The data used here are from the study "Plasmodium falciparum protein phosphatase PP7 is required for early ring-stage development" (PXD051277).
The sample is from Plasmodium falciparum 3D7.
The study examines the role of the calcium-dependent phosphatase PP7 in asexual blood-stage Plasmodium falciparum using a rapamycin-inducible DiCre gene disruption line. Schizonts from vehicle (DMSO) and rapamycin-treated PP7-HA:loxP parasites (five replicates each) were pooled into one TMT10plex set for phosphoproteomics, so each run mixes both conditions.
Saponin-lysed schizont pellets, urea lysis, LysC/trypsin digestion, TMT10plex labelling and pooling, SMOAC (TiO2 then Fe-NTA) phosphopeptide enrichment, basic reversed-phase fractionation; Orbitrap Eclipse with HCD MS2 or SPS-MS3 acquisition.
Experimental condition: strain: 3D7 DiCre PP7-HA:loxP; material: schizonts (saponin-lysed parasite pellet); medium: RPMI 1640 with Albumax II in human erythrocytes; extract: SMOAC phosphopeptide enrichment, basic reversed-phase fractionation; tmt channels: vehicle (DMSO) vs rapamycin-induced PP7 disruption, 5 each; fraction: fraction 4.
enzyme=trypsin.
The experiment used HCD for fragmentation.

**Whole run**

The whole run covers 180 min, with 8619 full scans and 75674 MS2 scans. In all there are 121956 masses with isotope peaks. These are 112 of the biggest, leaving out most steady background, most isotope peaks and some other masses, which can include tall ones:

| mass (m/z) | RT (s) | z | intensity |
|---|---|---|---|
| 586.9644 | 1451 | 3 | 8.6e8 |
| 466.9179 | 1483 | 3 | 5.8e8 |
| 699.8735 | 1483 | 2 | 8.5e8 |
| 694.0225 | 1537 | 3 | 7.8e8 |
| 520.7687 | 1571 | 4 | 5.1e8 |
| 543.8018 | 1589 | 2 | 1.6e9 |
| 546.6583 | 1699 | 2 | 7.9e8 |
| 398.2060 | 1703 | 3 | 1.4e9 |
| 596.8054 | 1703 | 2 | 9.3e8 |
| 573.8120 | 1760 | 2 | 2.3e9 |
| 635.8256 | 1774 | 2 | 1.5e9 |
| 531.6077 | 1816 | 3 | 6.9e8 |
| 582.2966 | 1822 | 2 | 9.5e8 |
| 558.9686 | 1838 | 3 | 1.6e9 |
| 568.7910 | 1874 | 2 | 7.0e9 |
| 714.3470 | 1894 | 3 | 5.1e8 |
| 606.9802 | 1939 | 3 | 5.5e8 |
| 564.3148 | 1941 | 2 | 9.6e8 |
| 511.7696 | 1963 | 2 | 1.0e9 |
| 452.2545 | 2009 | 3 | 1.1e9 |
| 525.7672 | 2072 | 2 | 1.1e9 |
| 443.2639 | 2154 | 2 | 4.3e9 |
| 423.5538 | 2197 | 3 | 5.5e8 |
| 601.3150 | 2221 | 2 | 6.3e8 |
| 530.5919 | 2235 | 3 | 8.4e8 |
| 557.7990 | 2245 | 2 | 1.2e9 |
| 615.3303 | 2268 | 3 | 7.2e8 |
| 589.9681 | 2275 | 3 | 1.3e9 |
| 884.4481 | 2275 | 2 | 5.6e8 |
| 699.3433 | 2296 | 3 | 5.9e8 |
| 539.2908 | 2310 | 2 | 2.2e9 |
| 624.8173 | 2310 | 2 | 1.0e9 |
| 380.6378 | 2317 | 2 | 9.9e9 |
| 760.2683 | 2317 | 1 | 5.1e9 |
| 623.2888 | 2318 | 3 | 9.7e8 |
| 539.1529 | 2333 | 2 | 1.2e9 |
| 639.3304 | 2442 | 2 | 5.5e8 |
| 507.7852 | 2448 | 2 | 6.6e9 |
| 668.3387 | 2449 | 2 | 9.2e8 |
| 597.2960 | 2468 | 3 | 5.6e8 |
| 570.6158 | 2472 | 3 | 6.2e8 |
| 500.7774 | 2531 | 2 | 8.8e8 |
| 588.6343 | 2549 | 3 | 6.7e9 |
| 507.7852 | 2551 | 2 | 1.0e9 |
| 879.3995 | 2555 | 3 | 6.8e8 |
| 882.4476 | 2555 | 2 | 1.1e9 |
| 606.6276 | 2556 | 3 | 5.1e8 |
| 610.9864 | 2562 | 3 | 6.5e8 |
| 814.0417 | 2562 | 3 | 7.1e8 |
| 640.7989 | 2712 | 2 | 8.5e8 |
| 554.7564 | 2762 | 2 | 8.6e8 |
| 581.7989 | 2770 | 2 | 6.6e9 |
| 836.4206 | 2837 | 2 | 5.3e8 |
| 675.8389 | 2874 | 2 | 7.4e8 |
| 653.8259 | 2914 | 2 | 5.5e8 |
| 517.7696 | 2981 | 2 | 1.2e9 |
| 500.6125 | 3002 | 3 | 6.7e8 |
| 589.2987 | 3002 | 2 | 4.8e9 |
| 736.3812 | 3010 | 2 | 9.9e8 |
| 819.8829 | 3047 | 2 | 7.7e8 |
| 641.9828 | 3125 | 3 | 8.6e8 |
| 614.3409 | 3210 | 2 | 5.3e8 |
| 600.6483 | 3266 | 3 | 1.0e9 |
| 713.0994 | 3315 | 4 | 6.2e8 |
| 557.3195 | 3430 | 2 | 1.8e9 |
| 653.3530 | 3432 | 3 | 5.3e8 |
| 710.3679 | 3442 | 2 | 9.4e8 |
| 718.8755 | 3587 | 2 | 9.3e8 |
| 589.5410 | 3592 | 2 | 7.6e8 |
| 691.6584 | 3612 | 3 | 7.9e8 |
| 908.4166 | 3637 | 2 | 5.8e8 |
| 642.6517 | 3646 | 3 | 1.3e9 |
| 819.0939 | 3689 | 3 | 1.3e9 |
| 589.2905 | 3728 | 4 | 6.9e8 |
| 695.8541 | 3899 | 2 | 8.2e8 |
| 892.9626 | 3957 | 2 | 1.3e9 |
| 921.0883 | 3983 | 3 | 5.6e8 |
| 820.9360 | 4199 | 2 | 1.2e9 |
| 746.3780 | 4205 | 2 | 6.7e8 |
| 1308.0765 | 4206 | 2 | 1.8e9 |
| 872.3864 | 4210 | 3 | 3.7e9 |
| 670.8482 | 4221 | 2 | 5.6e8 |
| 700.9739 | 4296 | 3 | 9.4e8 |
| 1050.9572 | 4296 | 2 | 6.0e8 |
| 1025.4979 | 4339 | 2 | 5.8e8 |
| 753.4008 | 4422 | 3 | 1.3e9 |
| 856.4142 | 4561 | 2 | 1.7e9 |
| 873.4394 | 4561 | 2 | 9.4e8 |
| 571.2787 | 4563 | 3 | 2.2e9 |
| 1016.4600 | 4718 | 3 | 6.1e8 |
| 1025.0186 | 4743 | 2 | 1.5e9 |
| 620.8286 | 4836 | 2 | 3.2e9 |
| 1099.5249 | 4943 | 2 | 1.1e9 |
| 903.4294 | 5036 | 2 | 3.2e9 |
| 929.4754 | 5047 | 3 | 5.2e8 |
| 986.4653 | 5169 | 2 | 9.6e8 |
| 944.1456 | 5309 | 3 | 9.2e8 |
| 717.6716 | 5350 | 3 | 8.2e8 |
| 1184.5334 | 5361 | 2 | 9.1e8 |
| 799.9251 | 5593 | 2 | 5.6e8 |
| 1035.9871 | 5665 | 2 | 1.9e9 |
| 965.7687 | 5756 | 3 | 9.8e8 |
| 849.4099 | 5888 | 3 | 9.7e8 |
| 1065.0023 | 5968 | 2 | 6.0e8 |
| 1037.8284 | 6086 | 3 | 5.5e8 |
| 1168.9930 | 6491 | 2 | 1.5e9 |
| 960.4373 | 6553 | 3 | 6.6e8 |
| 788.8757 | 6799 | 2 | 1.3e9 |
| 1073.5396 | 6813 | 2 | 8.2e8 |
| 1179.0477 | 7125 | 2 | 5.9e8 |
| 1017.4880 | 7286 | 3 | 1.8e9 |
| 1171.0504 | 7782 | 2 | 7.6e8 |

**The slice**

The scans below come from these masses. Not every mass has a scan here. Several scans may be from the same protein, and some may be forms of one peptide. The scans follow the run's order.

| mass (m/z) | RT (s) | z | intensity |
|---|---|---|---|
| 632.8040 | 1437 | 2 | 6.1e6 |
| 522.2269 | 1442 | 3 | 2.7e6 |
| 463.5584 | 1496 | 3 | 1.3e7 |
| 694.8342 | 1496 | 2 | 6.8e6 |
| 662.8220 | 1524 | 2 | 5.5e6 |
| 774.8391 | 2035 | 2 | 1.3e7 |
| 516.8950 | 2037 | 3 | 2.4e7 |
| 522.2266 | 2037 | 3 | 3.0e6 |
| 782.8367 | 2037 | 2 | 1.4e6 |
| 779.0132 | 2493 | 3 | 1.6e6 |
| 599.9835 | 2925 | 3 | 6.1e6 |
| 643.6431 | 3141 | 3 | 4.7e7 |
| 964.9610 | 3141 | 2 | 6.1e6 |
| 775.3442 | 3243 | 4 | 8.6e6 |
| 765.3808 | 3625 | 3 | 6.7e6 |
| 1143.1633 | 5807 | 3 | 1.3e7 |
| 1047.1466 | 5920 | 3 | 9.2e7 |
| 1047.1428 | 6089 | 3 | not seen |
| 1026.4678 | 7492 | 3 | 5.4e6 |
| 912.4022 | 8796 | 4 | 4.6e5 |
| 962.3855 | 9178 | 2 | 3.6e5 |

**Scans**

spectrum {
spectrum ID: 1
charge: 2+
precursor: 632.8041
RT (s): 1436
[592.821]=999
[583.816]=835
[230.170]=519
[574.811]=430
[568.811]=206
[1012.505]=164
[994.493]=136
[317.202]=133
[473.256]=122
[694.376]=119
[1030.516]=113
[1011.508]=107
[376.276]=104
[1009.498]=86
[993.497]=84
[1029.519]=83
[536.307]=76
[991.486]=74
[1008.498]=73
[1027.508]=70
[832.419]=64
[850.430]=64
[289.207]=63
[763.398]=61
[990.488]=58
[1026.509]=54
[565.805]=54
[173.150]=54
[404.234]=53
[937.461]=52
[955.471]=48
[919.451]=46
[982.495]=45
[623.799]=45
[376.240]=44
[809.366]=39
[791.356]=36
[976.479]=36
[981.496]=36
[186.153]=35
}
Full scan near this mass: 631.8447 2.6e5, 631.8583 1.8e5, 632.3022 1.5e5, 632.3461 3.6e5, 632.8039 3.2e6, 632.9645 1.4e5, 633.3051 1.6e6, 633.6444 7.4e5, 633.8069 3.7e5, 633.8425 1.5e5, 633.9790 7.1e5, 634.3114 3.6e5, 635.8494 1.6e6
Candidate peptides:
#1 (tmt)-SSS(ph)GTC(cam)K(tmt): 98%
From: Regulator of chromosome condensation, putative (PF3D7_0418600, Q8I1Q1)
Peaks accounted for:
mz,ion
230.170,whole tag
289.207,a1
317.202,b1
376.240,a2
376.276,y1
404.234,b2
473.256,b3-98
536.307,y2
583.816,prec-98^2
623.799,prec-18^2
694.376,y4
763.398,y5-98
791.356,b6-98
850.430,y6-98

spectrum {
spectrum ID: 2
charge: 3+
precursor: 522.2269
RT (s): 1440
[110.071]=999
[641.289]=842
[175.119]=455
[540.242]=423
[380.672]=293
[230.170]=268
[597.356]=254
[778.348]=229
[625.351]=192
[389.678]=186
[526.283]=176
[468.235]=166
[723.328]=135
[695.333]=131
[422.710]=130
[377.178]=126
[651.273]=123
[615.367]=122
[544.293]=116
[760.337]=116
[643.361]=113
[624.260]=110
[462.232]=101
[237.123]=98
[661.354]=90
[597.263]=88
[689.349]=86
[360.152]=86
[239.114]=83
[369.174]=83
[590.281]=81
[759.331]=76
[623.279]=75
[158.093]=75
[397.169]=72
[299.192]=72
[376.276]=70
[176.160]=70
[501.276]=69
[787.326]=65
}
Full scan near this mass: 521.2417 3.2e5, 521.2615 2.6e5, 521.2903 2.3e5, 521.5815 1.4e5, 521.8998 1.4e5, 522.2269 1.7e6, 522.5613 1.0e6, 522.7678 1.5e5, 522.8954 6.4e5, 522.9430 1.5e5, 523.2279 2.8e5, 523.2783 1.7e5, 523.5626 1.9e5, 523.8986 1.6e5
Candidate peptides:
#1 (tmt)-S(ph)M(ox)SGVHTYSDR: 95%
From: Regulator of chromosome condensation, putative (PF3D7_0418600, Q8I1Q1)
Peaks accounted for:
mz,ion
110.071,H immonium
158.093,y1-17
175.119,y1
230.170,whole tag
239.114,HT internal
360.152,y3-17
369.174,a1
377.178,y3
380.672,y6-18^2
389.678,y6^2
397.169,b1
540.242,y4
590.281,b4-98
623.279,y5-18
624.260,y5-17
641.289,y5
689.349,b5-98
723.328,b5-64
759.331,a5
760.337,y6-18
778.348,y6
787.326,b5

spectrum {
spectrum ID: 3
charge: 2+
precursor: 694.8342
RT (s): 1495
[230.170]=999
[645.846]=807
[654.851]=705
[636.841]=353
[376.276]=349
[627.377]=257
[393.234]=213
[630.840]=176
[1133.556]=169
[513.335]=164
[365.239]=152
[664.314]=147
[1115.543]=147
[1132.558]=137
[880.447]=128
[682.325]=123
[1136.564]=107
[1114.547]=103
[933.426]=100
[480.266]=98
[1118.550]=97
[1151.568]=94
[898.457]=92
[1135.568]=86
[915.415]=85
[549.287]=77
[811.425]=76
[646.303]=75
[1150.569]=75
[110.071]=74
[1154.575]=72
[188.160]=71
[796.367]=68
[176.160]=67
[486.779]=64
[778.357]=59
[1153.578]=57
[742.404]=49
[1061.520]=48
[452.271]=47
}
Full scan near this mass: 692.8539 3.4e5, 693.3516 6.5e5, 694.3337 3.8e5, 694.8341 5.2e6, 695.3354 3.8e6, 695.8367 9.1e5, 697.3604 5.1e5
Candidate peptides:
#1 (tmt)-YSS(ph)DNHK(tmt): 99%
From: Regulator of chromosome condensation, putative (PF3D7_0418600, Q8I1Q1)
Peaks accounted for:
mz,ion
110.071,H immonium
230.170,whole tag
365.239,a1
376.276,y1
393.234,b1
452.271,a2
480.266,b2
513.335,y2
549.287,b3-98
627.377,y3
645.846,prec-98^2
664.314,b4-98
742.404,y4
778.357,b5-98
811.425,y5-98
898.457,y6-98
915.415,b6-98

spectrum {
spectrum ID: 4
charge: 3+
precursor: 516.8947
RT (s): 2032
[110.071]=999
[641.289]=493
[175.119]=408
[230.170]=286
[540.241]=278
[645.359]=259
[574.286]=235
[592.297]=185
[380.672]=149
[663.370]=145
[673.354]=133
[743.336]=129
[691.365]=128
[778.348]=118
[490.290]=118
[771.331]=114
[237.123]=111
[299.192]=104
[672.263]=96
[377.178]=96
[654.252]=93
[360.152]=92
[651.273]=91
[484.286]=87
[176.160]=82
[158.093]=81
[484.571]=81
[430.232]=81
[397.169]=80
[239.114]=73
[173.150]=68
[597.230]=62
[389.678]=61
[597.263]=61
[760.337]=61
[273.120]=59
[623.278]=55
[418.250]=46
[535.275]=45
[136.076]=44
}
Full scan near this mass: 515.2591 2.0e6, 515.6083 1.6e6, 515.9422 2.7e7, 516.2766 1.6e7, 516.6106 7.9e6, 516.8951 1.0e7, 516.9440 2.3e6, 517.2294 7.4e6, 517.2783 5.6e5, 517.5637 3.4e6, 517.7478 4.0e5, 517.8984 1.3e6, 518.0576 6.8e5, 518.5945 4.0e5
Compared with scan 2, this peptide measures about 16.00 Da lighter. Shared peaks include scan 2's b1, y1, y3, y4, y5, y6 and y6^2. Moved by the same mass: that scan's b5 to 771.331.
Candidate peptides:
#1 (tmt)-S(ph)MSGVHTYSDR: 99%
From: Regulator of chromosome condensation, putative (PF3D7_0418600, Q8I1Q1)
Peaks accounted for:
mz,ion
110.071,H immonium
136.076,Y immonium
158.093,y1-17
175.119,y1
230.170,whole tag
239.114,HT internal
273.120,y2-17
360.152,y3-17
377.178,y3
380.672,y6-18^2
389.678,y6^2
397.169,b1
430.232,b2-98
540.241,y4
574.286,b4-98
597.230,b3-18
623.278,y5-18
641.289,y5
654.252,b4-18
672.263,b4
673.354,b5-98
743.336,a5
760.337,y6-18
771.331,b5
778.348,y6

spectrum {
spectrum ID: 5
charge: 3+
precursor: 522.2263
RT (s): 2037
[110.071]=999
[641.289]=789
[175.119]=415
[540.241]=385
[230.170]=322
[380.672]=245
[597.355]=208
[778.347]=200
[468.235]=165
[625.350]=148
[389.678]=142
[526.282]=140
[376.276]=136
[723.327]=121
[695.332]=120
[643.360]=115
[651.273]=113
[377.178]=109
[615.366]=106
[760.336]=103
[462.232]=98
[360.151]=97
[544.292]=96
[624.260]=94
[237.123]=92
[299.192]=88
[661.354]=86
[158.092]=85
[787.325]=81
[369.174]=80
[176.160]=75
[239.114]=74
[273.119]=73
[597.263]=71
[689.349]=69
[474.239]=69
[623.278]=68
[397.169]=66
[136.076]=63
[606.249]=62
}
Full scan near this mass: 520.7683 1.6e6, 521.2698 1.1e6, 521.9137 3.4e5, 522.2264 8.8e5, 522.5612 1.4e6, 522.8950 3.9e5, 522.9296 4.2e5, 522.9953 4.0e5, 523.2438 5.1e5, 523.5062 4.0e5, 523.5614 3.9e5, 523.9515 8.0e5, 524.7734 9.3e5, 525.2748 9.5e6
The same precursor as scan 2, but 10 min later. Recurring here: that scan's b1, b5, y1, y3, y4, y5, y6 and y6^2.
Candidate peptides:
#1 (tmt)-S(ph)M(ox)SGVHTYSDR: 95%
#2 (tmt)-SM(ox)S(ph)GVHTYSDR: 5%
The site of the modification is ambiguous.
From: Regulator of chromosome condensation, putative (PF3D7_0418600, Q8I1Q1)
Peaks accounted for (best match):
mz,ion
110.071,H immonium
136.076,Y immonium
158.092,y1-17
175.119,y1
230.170,whole tag
239.114,HT internal
273.119,y2-17
360.151,y3-17
369.174,a1
377.178,y3
380.672,y6-18^2
389.678,y6^2
397.169,b1
540.241,y4
623.278,y5-18
624.260,y5-17
641.289,y5
689.349,b5-98
723.327,b5-64
760.336,y6-18
778.347,y6
787.325,b5

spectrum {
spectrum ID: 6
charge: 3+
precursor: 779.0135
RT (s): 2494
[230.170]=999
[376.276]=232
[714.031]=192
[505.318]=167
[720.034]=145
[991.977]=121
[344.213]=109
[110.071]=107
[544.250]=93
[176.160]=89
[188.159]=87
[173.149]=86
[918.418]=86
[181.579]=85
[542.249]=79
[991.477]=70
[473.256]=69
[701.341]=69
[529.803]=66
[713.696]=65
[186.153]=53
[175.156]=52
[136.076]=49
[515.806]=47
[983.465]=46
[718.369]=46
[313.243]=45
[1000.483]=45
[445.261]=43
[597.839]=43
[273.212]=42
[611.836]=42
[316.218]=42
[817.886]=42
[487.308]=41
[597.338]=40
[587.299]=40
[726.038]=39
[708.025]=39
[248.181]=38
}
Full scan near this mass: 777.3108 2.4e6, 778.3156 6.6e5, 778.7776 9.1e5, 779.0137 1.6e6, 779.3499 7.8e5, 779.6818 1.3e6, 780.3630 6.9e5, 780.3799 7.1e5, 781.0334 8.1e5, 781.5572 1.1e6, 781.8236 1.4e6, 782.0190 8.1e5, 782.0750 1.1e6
Candidate peptides:
#1 (tmt)-NENNK(tmt)YS(ph)S(ph)C(cam)DEK(tmt): 50%
#2 (tmt)-NENNK(tmt)Y(ph)S(ph)SC(cam)DEK(tmt): 25%
#3 (tmt)-NENNK(tmt)Y(ph)SS(ph)C(cam)DEK(tmt): 25%
The site of the modification is ambiguous.
From: Regulator of chromosome condensation, putative (PF3D7_0418600, Q8I1Q1)
Peaks accounted for (best match):
mz,ion
136.076,Y immonium
230.170,whole tag
316.218,a1
344.213,b1
376.276,y1
445.261,a2
473.256,b2
487.308,y2-18
505.318,y2
529.803,b5^2
587.299,b3
701.341,b4

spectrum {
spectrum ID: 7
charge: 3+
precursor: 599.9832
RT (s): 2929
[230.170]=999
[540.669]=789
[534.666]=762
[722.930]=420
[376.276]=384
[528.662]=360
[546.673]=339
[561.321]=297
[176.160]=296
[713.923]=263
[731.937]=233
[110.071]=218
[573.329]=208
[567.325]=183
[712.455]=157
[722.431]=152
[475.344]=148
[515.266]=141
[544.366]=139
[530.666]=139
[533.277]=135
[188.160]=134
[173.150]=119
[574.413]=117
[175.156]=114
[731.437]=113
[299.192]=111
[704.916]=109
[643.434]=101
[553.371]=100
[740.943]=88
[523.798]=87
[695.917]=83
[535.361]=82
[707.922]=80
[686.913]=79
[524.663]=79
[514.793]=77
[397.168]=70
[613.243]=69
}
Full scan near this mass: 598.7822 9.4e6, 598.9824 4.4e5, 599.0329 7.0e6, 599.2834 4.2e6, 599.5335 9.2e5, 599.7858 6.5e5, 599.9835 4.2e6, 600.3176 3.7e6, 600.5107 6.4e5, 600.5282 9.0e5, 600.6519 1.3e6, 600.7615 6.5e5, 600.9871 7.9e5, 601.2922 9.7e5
Candidate peptides:
#1 (tmt)-S(ph)TDK(tmt)SS(ph)VVK(tmt): 80%
#2 (tmt)-S(ph)TDK(tmt)S(ph)SVVK(tmt): 15%
The site of the modification is ambiguous.
From: Regulator of chromosome condensation, putative (PF3D7_0418600, Q8I1Q1)
Peaks accounted for (best match):
mz,ion
230.170,whole tag
376.276,y1
397.168,b1
475.344,y2
515.266,b3-98
544.366,y6-98^2
567.325,prec-98^3
574.413,y3
613.243,b3
643.434,y4-98

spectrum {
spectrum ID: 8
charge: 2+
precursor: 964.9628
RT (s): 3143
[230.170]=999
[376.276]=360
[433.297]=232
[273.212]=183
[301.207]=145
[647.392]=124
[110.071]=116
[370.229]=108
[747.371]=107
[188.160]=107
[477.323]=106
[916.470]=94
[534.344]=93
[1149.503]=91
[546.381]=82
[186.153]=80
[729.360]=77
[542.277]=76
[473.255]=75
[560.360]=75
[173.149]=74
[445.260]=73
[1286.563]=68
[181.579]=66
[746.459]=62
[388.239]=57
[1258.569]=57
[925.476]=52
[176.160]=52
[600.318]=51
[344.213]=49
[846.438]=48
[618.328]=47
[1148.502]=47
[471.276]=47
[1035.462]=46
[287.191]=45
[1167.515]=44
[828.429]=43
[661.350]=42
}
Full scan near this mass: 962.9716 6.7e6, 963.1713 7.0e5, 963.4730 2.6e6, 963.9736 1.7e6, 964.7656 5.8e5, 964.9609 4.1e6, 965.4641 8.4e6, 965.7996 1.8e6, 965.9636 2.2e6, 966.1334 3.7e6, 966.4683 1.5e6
Candidate peptides:
#1 (tmt)-GGES(ph)FSEENHIGK(tmt): 90%
#2 (tmt)-GGESFS(ph)EENHIGK(tmt): 10%
The site of the modification is ambiguous.
From: Regulator of chromosome condensation, putative (PF3D7_0418600, Q8I1Q1)
Peaks accounted for (best match):
mz,ion
110.071,H immonium
230.170,whole tag
287.191,b1
344.213,b2
376.276,y1
433.297,y2
445.260,a3
473.255,b3
542.277,b4-98
546.381,y3
1148.502,b9-98

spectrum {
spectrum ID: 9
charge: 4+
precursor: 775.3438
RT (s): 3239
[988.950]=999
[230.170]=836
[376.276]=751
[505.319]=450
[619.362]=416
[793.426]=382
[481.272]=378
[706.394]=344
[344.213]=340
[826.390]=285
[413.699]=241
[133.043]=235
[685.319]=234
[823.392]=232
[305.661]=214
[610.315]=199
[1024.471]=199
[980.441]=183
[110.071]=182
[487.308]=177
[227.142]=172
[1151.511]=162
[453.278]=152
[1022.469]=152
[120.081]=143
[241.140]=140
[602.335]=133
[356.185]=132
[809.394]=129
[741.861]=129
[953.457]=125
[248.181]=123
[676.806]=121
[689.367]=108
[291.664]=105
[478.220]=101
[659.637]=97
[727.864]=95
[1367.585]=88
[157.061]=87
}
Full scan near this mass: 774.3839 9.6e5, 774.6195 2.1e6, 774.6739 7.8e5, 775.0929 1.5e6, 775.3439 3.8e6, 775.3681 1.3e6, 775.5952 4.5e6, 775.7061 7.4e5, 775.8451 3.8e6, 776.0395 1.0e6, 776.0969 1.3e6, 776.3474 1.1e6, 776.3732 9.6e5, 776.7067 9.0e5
Candidate peptides:
#1 (tmt)-NHETDEGSNRLYFS(ph)DAC(cam)SSNEK(tmt): 99%
From: Regulator of chromosome condensation, putative (PF3D7_0418600, Q8I1Q1)
Peaks accounted for:
mz,ion
110.071,H immonium
120.081,F immonium
133.043,C(cam) immonium
230.170,whole tag
241.140,b2^2
305.661,b3^2
344.213,b1
356.185,b4^2
376.276,y1
413.699,b5^2
453.278,a2
478.220,b6^2
481.272,b2
487.308,y2-18
505.319,y2
602.335,y3-17
610.315,b3
619.362,y3
676.806,b10-17^2
685.319,b10^2
689.367,y4-17
706.394,y4
741.861,b11^2
793.426,y5
823.392,b12^2
826.390,b5
953.457,y6
988.950,b15-98^2
1024.471,b16-98^2

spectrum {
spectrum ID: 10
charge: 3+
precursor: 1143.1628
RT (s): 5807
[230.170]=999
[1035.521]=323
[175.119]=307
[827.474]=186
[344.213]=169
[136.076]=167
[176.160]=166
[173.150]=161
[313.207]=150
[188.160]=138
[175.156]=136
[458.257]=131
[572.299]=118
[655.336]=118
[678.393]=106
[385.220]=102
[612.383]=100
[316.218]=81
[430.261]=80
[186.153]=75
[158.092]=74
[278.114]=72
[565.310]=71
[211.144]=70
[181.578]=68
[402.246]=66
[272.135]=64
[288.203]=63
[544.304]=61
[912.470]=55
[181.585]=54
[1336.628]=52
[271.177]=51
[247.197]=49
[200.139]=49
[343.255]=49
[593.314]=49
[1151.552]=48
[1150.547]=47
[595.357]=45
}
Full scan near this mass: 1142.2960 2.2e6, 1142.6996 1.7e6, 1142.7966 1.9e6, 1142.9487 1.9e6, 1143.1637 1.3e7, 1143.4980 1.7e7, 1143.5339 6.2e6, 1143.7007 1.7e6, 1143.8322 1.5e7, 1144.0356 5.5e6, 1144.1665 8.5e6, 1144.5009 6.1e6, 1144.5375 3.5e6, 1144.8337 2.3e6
Candidate peptides:
#1 (tmt)-NNNT(ph)NDDDYDDEK(tmt)WDGGNEIYNLR: 80%
#2 (tmt)-NNNTNDDDY(ph)DDEK(tmt)WDGGNEIYNLR: 15%
The site of the modification is ambiguous.
From: Regulator of chromosome condensation, putative (PF3D7_0418600, Q8I1Q1)
Peaks accounted for (best match):
mz,ion
136.076,Y immonium
158.092,y1-17
175.119,y1
230.170,whole tag
271.177,y2-17
278.114,YN internal
288.203,y2
316.218,a1
344.213,b1
385.220,y3-17
402.246,y3
430.261,a2
458.257,b2
544.304,a3
565.310,y4
572.299,b3
655.336,b4-98
678.393,y5
1035.521,y9
1150.547,y10
1151.552,y10 13C
1336.628,y11

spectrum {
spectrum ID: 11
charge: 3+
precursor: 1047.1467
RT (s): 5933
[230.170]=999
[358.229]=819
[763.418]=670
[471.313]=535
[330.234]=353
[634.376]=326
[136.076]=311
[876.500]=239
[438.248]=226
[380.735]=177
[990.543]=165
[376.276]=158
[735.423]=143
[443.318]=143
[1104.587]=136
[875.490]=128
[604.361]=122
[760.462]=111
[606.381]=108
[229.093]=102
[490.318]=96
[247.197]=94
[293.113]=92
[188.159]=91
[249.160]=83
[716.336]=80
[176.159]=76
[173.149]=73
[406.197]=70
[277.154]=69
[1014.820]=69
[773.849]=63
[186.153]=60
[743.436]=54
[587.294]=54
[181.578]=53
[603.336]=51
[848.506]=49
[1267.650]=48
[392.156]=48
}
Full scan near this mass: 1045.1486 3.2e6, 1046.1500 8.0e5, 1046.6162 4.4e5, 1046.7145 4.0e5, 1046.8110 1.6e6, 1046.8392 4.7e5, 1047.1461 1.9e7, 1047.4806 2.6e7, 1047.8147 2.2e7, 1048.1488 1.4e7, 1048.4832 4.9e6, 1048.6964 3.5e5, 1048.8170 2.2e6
Candidate peptides:
#1 (tmt)-QLYEINNYIDDEENS(ph)DDRNNK(tmt): 99%
From: Regulator of chromosome condensation, putative (PF3D7_0418600, Q8I1Q1)
Peaks accounted for:
mz,ion
136.076,Y immonium
229.093,NN internal
230.170,whole tag
249.160,LY-28 internal
277.154,LY internal
293.113,YE internal
330.234,a1
358.229,b1
376.276,y1
380.735,y4^2
392.156,NNY internal
406.197,LYE internal
438.248,y5^2
443.318,a2
471.313,b2
490.318,y2
587.294,y8-98^2
604.361,y3
606.381,a3
634.376,b3
716.336,y10-98^2
735.423,a4
743.436,y4-17
760.462,y4
763.418,b4
773.849,y11-98^2
848.506,a5
875.490,y5
876.500,b5
990.543,b6
1104.587,b7
1267.650,b8

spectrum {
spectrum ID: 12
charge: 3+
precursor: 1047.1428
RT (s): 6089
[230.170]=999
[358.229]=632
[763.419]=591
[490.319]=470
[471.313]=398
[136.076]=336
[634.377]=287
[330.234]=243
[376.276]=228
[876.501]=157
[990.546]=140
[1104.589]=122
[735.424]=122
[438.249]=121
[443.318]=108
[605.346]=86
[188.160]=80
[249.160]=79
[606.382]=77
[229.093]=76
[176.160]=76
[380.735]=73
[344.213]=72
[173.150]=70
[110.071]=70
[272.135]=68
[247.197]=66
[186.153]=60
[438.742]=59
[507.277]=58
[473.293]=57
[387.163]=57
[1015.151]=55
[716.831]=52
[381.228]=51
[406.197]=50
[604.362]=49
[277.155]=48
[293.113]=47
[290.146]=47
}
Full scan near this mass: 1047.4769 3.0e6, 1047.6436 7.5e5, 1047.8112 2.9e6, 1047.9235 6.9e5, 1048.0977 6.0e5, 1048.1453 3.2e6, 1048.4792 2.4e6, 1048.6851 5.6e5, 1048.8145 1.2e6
Same precursor as scan 11, but 3 min later. The peaks in common include scan 11's b5, b6, b7, y1, y2, y3, y4^2 and y5^2.
Candidate peptides:
#1 (tmt)-QLYEINNYIDDEENS(ph)DDRNNK(tmt): 60%
#2 (tmt)-QLYEINNY(ph)IDDEENSDDRNNK(tmt): 35%
The site of the modification is ambiguous.
From: Regulator of chromosome condensation, putative (PF3D7_0418600, Q8I1Q1)
Peaks accounted for (best match):
mz,ion
136.076,Y immonium
229.093,NN internal
230.170,whole tag
249.160,LY-28 internal
272.135,DR internal
277.155,LY internal
293.113,YE internal
330.234,a1
358.229,b1
376.276,y1
380.735,y4^2
387.163,DDR internal
406.197,LYE internal
438.249,y5^2
443.318,a2
471.313,b2
473.293,y2-17
490.319,y2
604.362,y3
606.382,a3
634.377,b3
735.424,a4
763.419,b4
876.501,b5
990.546,b6
1104.589,b7

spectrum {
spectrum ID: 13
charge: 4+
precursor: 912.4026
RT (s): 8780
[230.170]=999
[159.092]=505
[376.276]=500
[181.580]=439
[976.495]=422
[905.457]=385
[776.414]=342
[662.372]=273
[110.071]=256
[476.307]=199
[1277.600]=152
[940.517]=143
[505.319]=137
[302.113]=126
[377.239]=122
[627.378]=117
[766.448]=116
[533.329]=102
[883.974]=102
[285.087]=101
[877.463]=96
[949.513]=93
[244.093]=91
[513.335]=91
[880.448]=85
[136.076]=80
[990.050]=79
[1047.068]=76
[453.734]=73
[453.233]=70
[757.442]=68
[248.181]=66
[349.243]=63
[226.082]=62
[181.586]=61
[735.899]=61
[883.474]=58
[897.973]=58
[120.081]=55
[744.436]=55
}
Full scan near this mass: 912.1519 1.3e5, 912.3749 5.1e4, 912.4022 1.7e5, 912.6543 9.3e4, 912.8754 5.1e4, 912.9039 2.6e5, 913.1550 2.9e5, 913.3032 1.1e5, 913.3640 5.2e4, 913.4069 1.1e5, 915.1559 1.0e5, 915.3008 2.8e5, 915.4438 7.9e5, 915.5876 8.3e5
Candidate peptides:
#1 (tmt)-FVGENEAWDVIS(ph)NIS(ph)K(tmt)YS(ph)S(ph)DNHK(tmt): 25%
#2 (tmt)-FVGENEAWDVIS(ph)NISK(tmt)Y(ph)S(ph)S(ph)DNHK(tmt): 20%
#3 (tmt)-FVGENEAWDVIS(ph)NIS(ph)K(tmt)Y(ph)SS(ph)DNHK(tmt): 20%
#4 (tmt)-FVGENEAWDVIS(ph)NIS(ph)K(tmt)Y(ph)S(ph)SDNHK(tmt): 20%
The site of the modification is ambiguous.
From: Regulator of chromosome condensation, putative (PF3D7_0418600, Q8I1Q1), if the peptide is right
Peaks accounted for (best match):
mz,ion
110.071,H immonium
120.081,F immonium
136.076,Y immonium
159.092,W immonium
226.082,EN-18 internal
230.170,whole tag
244.093,EN internal
302.113,WD internal
349.243,a1
376.276,y1
377.239,b1
476.307,b2
513.335,y2
533.329,b3
627.378,y3
662.372,b4
776.414,b5
877.463,a6
905.457,b6
976.495,b7
1277.600,b9

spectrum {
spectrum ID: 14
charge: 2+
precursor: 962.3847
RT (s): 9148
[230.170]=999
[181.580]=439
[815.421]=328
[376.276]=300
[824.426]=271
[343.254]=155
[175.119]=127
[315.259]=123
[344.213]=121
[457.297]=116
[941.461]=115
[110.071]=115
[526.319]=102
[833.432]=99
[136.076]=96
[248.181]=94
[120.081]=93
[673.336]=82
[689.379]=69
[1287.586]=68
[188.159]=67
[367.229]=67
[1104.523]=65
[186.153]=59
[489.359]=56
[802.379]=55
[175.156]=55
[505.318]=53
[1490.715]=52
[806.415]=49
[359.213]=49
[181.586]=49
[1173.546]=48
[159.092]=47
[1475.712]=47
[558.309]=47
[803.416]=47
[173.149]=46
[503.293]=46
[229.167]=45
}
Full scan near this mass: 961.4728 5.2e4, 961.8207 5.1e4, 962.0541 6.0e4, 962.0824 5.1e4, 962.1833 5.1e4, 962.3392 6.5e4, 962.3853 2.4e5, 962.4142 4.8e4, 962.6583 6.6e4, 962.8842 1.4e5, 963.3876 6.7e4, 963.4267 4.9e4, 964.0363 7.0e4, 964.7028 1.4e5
Candidate peptides:
#1 (tmt)-INS(ph)Y(ph)SS(ph)NWGSALR: 35%
#2 (tmt)-INS(ph)Y(ph)S(ph)SNWGSALR: 30%
#3 (tmt)-INS(ph)YS(ph)S(ph)NWGSALR: 20%
#4 (tmt)-INSY(ph)S(ph)S(ph)NWGSALR: 5%
The site of the modification is ambiguous.
From: Regulator of chromosome condensation, putative (PF3D7_0418600, Q8I1Q1)
Peaks accounted for (best match):
mz,ion
136.076,Y immonium
159.092,W immonium
175.119,y1
230.170,whole tag
315.259,a1
343.254,b1
457.297,b2
503.293,y5
526.319,b3-98
689.379,y6
803.416,y7

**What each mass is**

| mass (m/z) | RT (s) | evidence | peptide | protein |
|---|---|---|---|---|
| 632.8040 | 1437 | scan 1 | (tmt)-SSS(ph)GTC(cam)K(tmt) | Regulator of chromosome condensation, putative (Q8I1Q1) |
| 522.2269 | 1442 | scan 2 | (tmt)-S(ph)M(ox)SGVHTYSDR | Regulator of chromosome condensation, putative (Q8I1Q1) |
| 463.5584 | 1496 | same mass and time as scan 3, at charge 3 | (tmt)-YSS(ph)DNHK(tmt) | Regulator of chromosome condensation, putative (Q8I1Q1) |
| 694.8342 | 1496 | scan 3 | (tmt)-YSS(ph)DNHK(tmt) | Regulator of chromosome condensation, putative (Q8I1Q1) |
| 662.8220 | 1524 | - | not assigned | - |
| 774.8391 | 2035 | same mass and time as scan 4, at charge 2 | (tmt)-S(ph)MSGVHTYSDR | Regulator of chromosome condensation, putative (Q8I1Q1) |
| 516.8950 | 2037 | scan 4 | (tmt)-S(ph)MSGVHTYSDR | Regulator of chromosome condensation, putative (Q8I1Q1) |
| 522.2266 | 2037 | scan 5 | (tmt)-S(ph)M(ox)SGVHTYSDR (site uncertain) | Regulator of chromosome condensation, putative (Q8I1Q1) |
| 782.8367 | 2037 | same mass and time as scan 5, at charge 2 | (tmt)-S(ph)M(ox)SGVHTYSDR (site uncertain) | Regulator of chromosome condensation, putative (Q8I1Q1) |
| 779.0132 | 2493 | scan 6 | (tmt)-NENNK(tmt)YS(ph)S(ph)C(cam)DEK(tmt) (site uncertain) | Regulator of chromosome condensation, putative (Q8I1Q1) |
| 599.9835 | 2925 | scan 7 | (tmt)-S(ph)TDK(tmt)SS(ph)VVK(tmt) (site uncertain) | Regulator of chromosome condensation, putative (Q8I1Q1) |
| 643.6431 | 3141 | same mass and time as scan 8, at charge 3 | (tmt)-GGES(ph)FSEENHIGK(tmt) (site uncertain) | Regulator of chromosome condensation, putative (Q8I1Q1) |
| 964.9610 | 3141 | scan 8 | (tmt)-GGES(ph)FSEENHIGK(tmt) (site uncertain) | Regulator of chromosome condensation, putative (Q8I1Q1) |
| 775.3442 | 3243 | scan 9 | (tmt)-NHETDEGSNRLYFS(ph)DAC(cam)SSNEK(tmt) | Regulator of chromosome condensation, putative (Q8I1Q1) |
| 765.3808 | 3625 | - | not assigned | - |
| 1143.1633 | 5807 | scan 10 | (tmt)-NNNT(ph)NDDDYDDEK(tmt)WDGGNEIYNLR (site uncertain) | Regulator of chromosome condensation, putative (Q8I1Q1) |
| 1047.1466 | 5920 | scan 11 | (tmt)-QLYEINNYIDDEENS(ph)DDRNNK(tmt) | Regulator of chromosome condensation, putative (Q8I1Q1) |
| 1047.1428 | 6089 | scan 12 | (tmt)-QLYEINNYIDDEENS(ph)DDRNNK(tmt) (site uncertain) | Regulator of chromosome condensation, putative (Q8I1Q1) |
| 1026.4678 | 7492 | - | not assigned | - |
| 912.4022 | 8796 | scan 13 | (tmt)-FVGENEAWDVIS(ph)NIS(ph)K(tmt)YS(ph)S(ph)DNHK(tmt) (only a guess) | Regulator of chromosome condensation, putative (Q8I1Q1), if the peptide is right |
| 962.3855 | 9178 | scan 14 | (tmt)-INS(ph)Y(ph)SS(ph)NWGSALR (site uncertain) | Regulator of chromosome condensation, putative (Q8I1Q1) |

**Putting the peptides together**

- Scans 1, 2, 3, 4, 5, 6, 7, 8, 9, 10, 11, 12 and 14: 10 peptides of Regulator of chromosome condensation, putative (PF3D7_0418600, Q8I1Q1). These scans cover residues 79-85, 141-149, 251-274, 895-906, 912-933, 1145-1165, 1249-1261, 1575-1594 and 1598-1608 of its 2011 residues. Scan 13 may belong here too.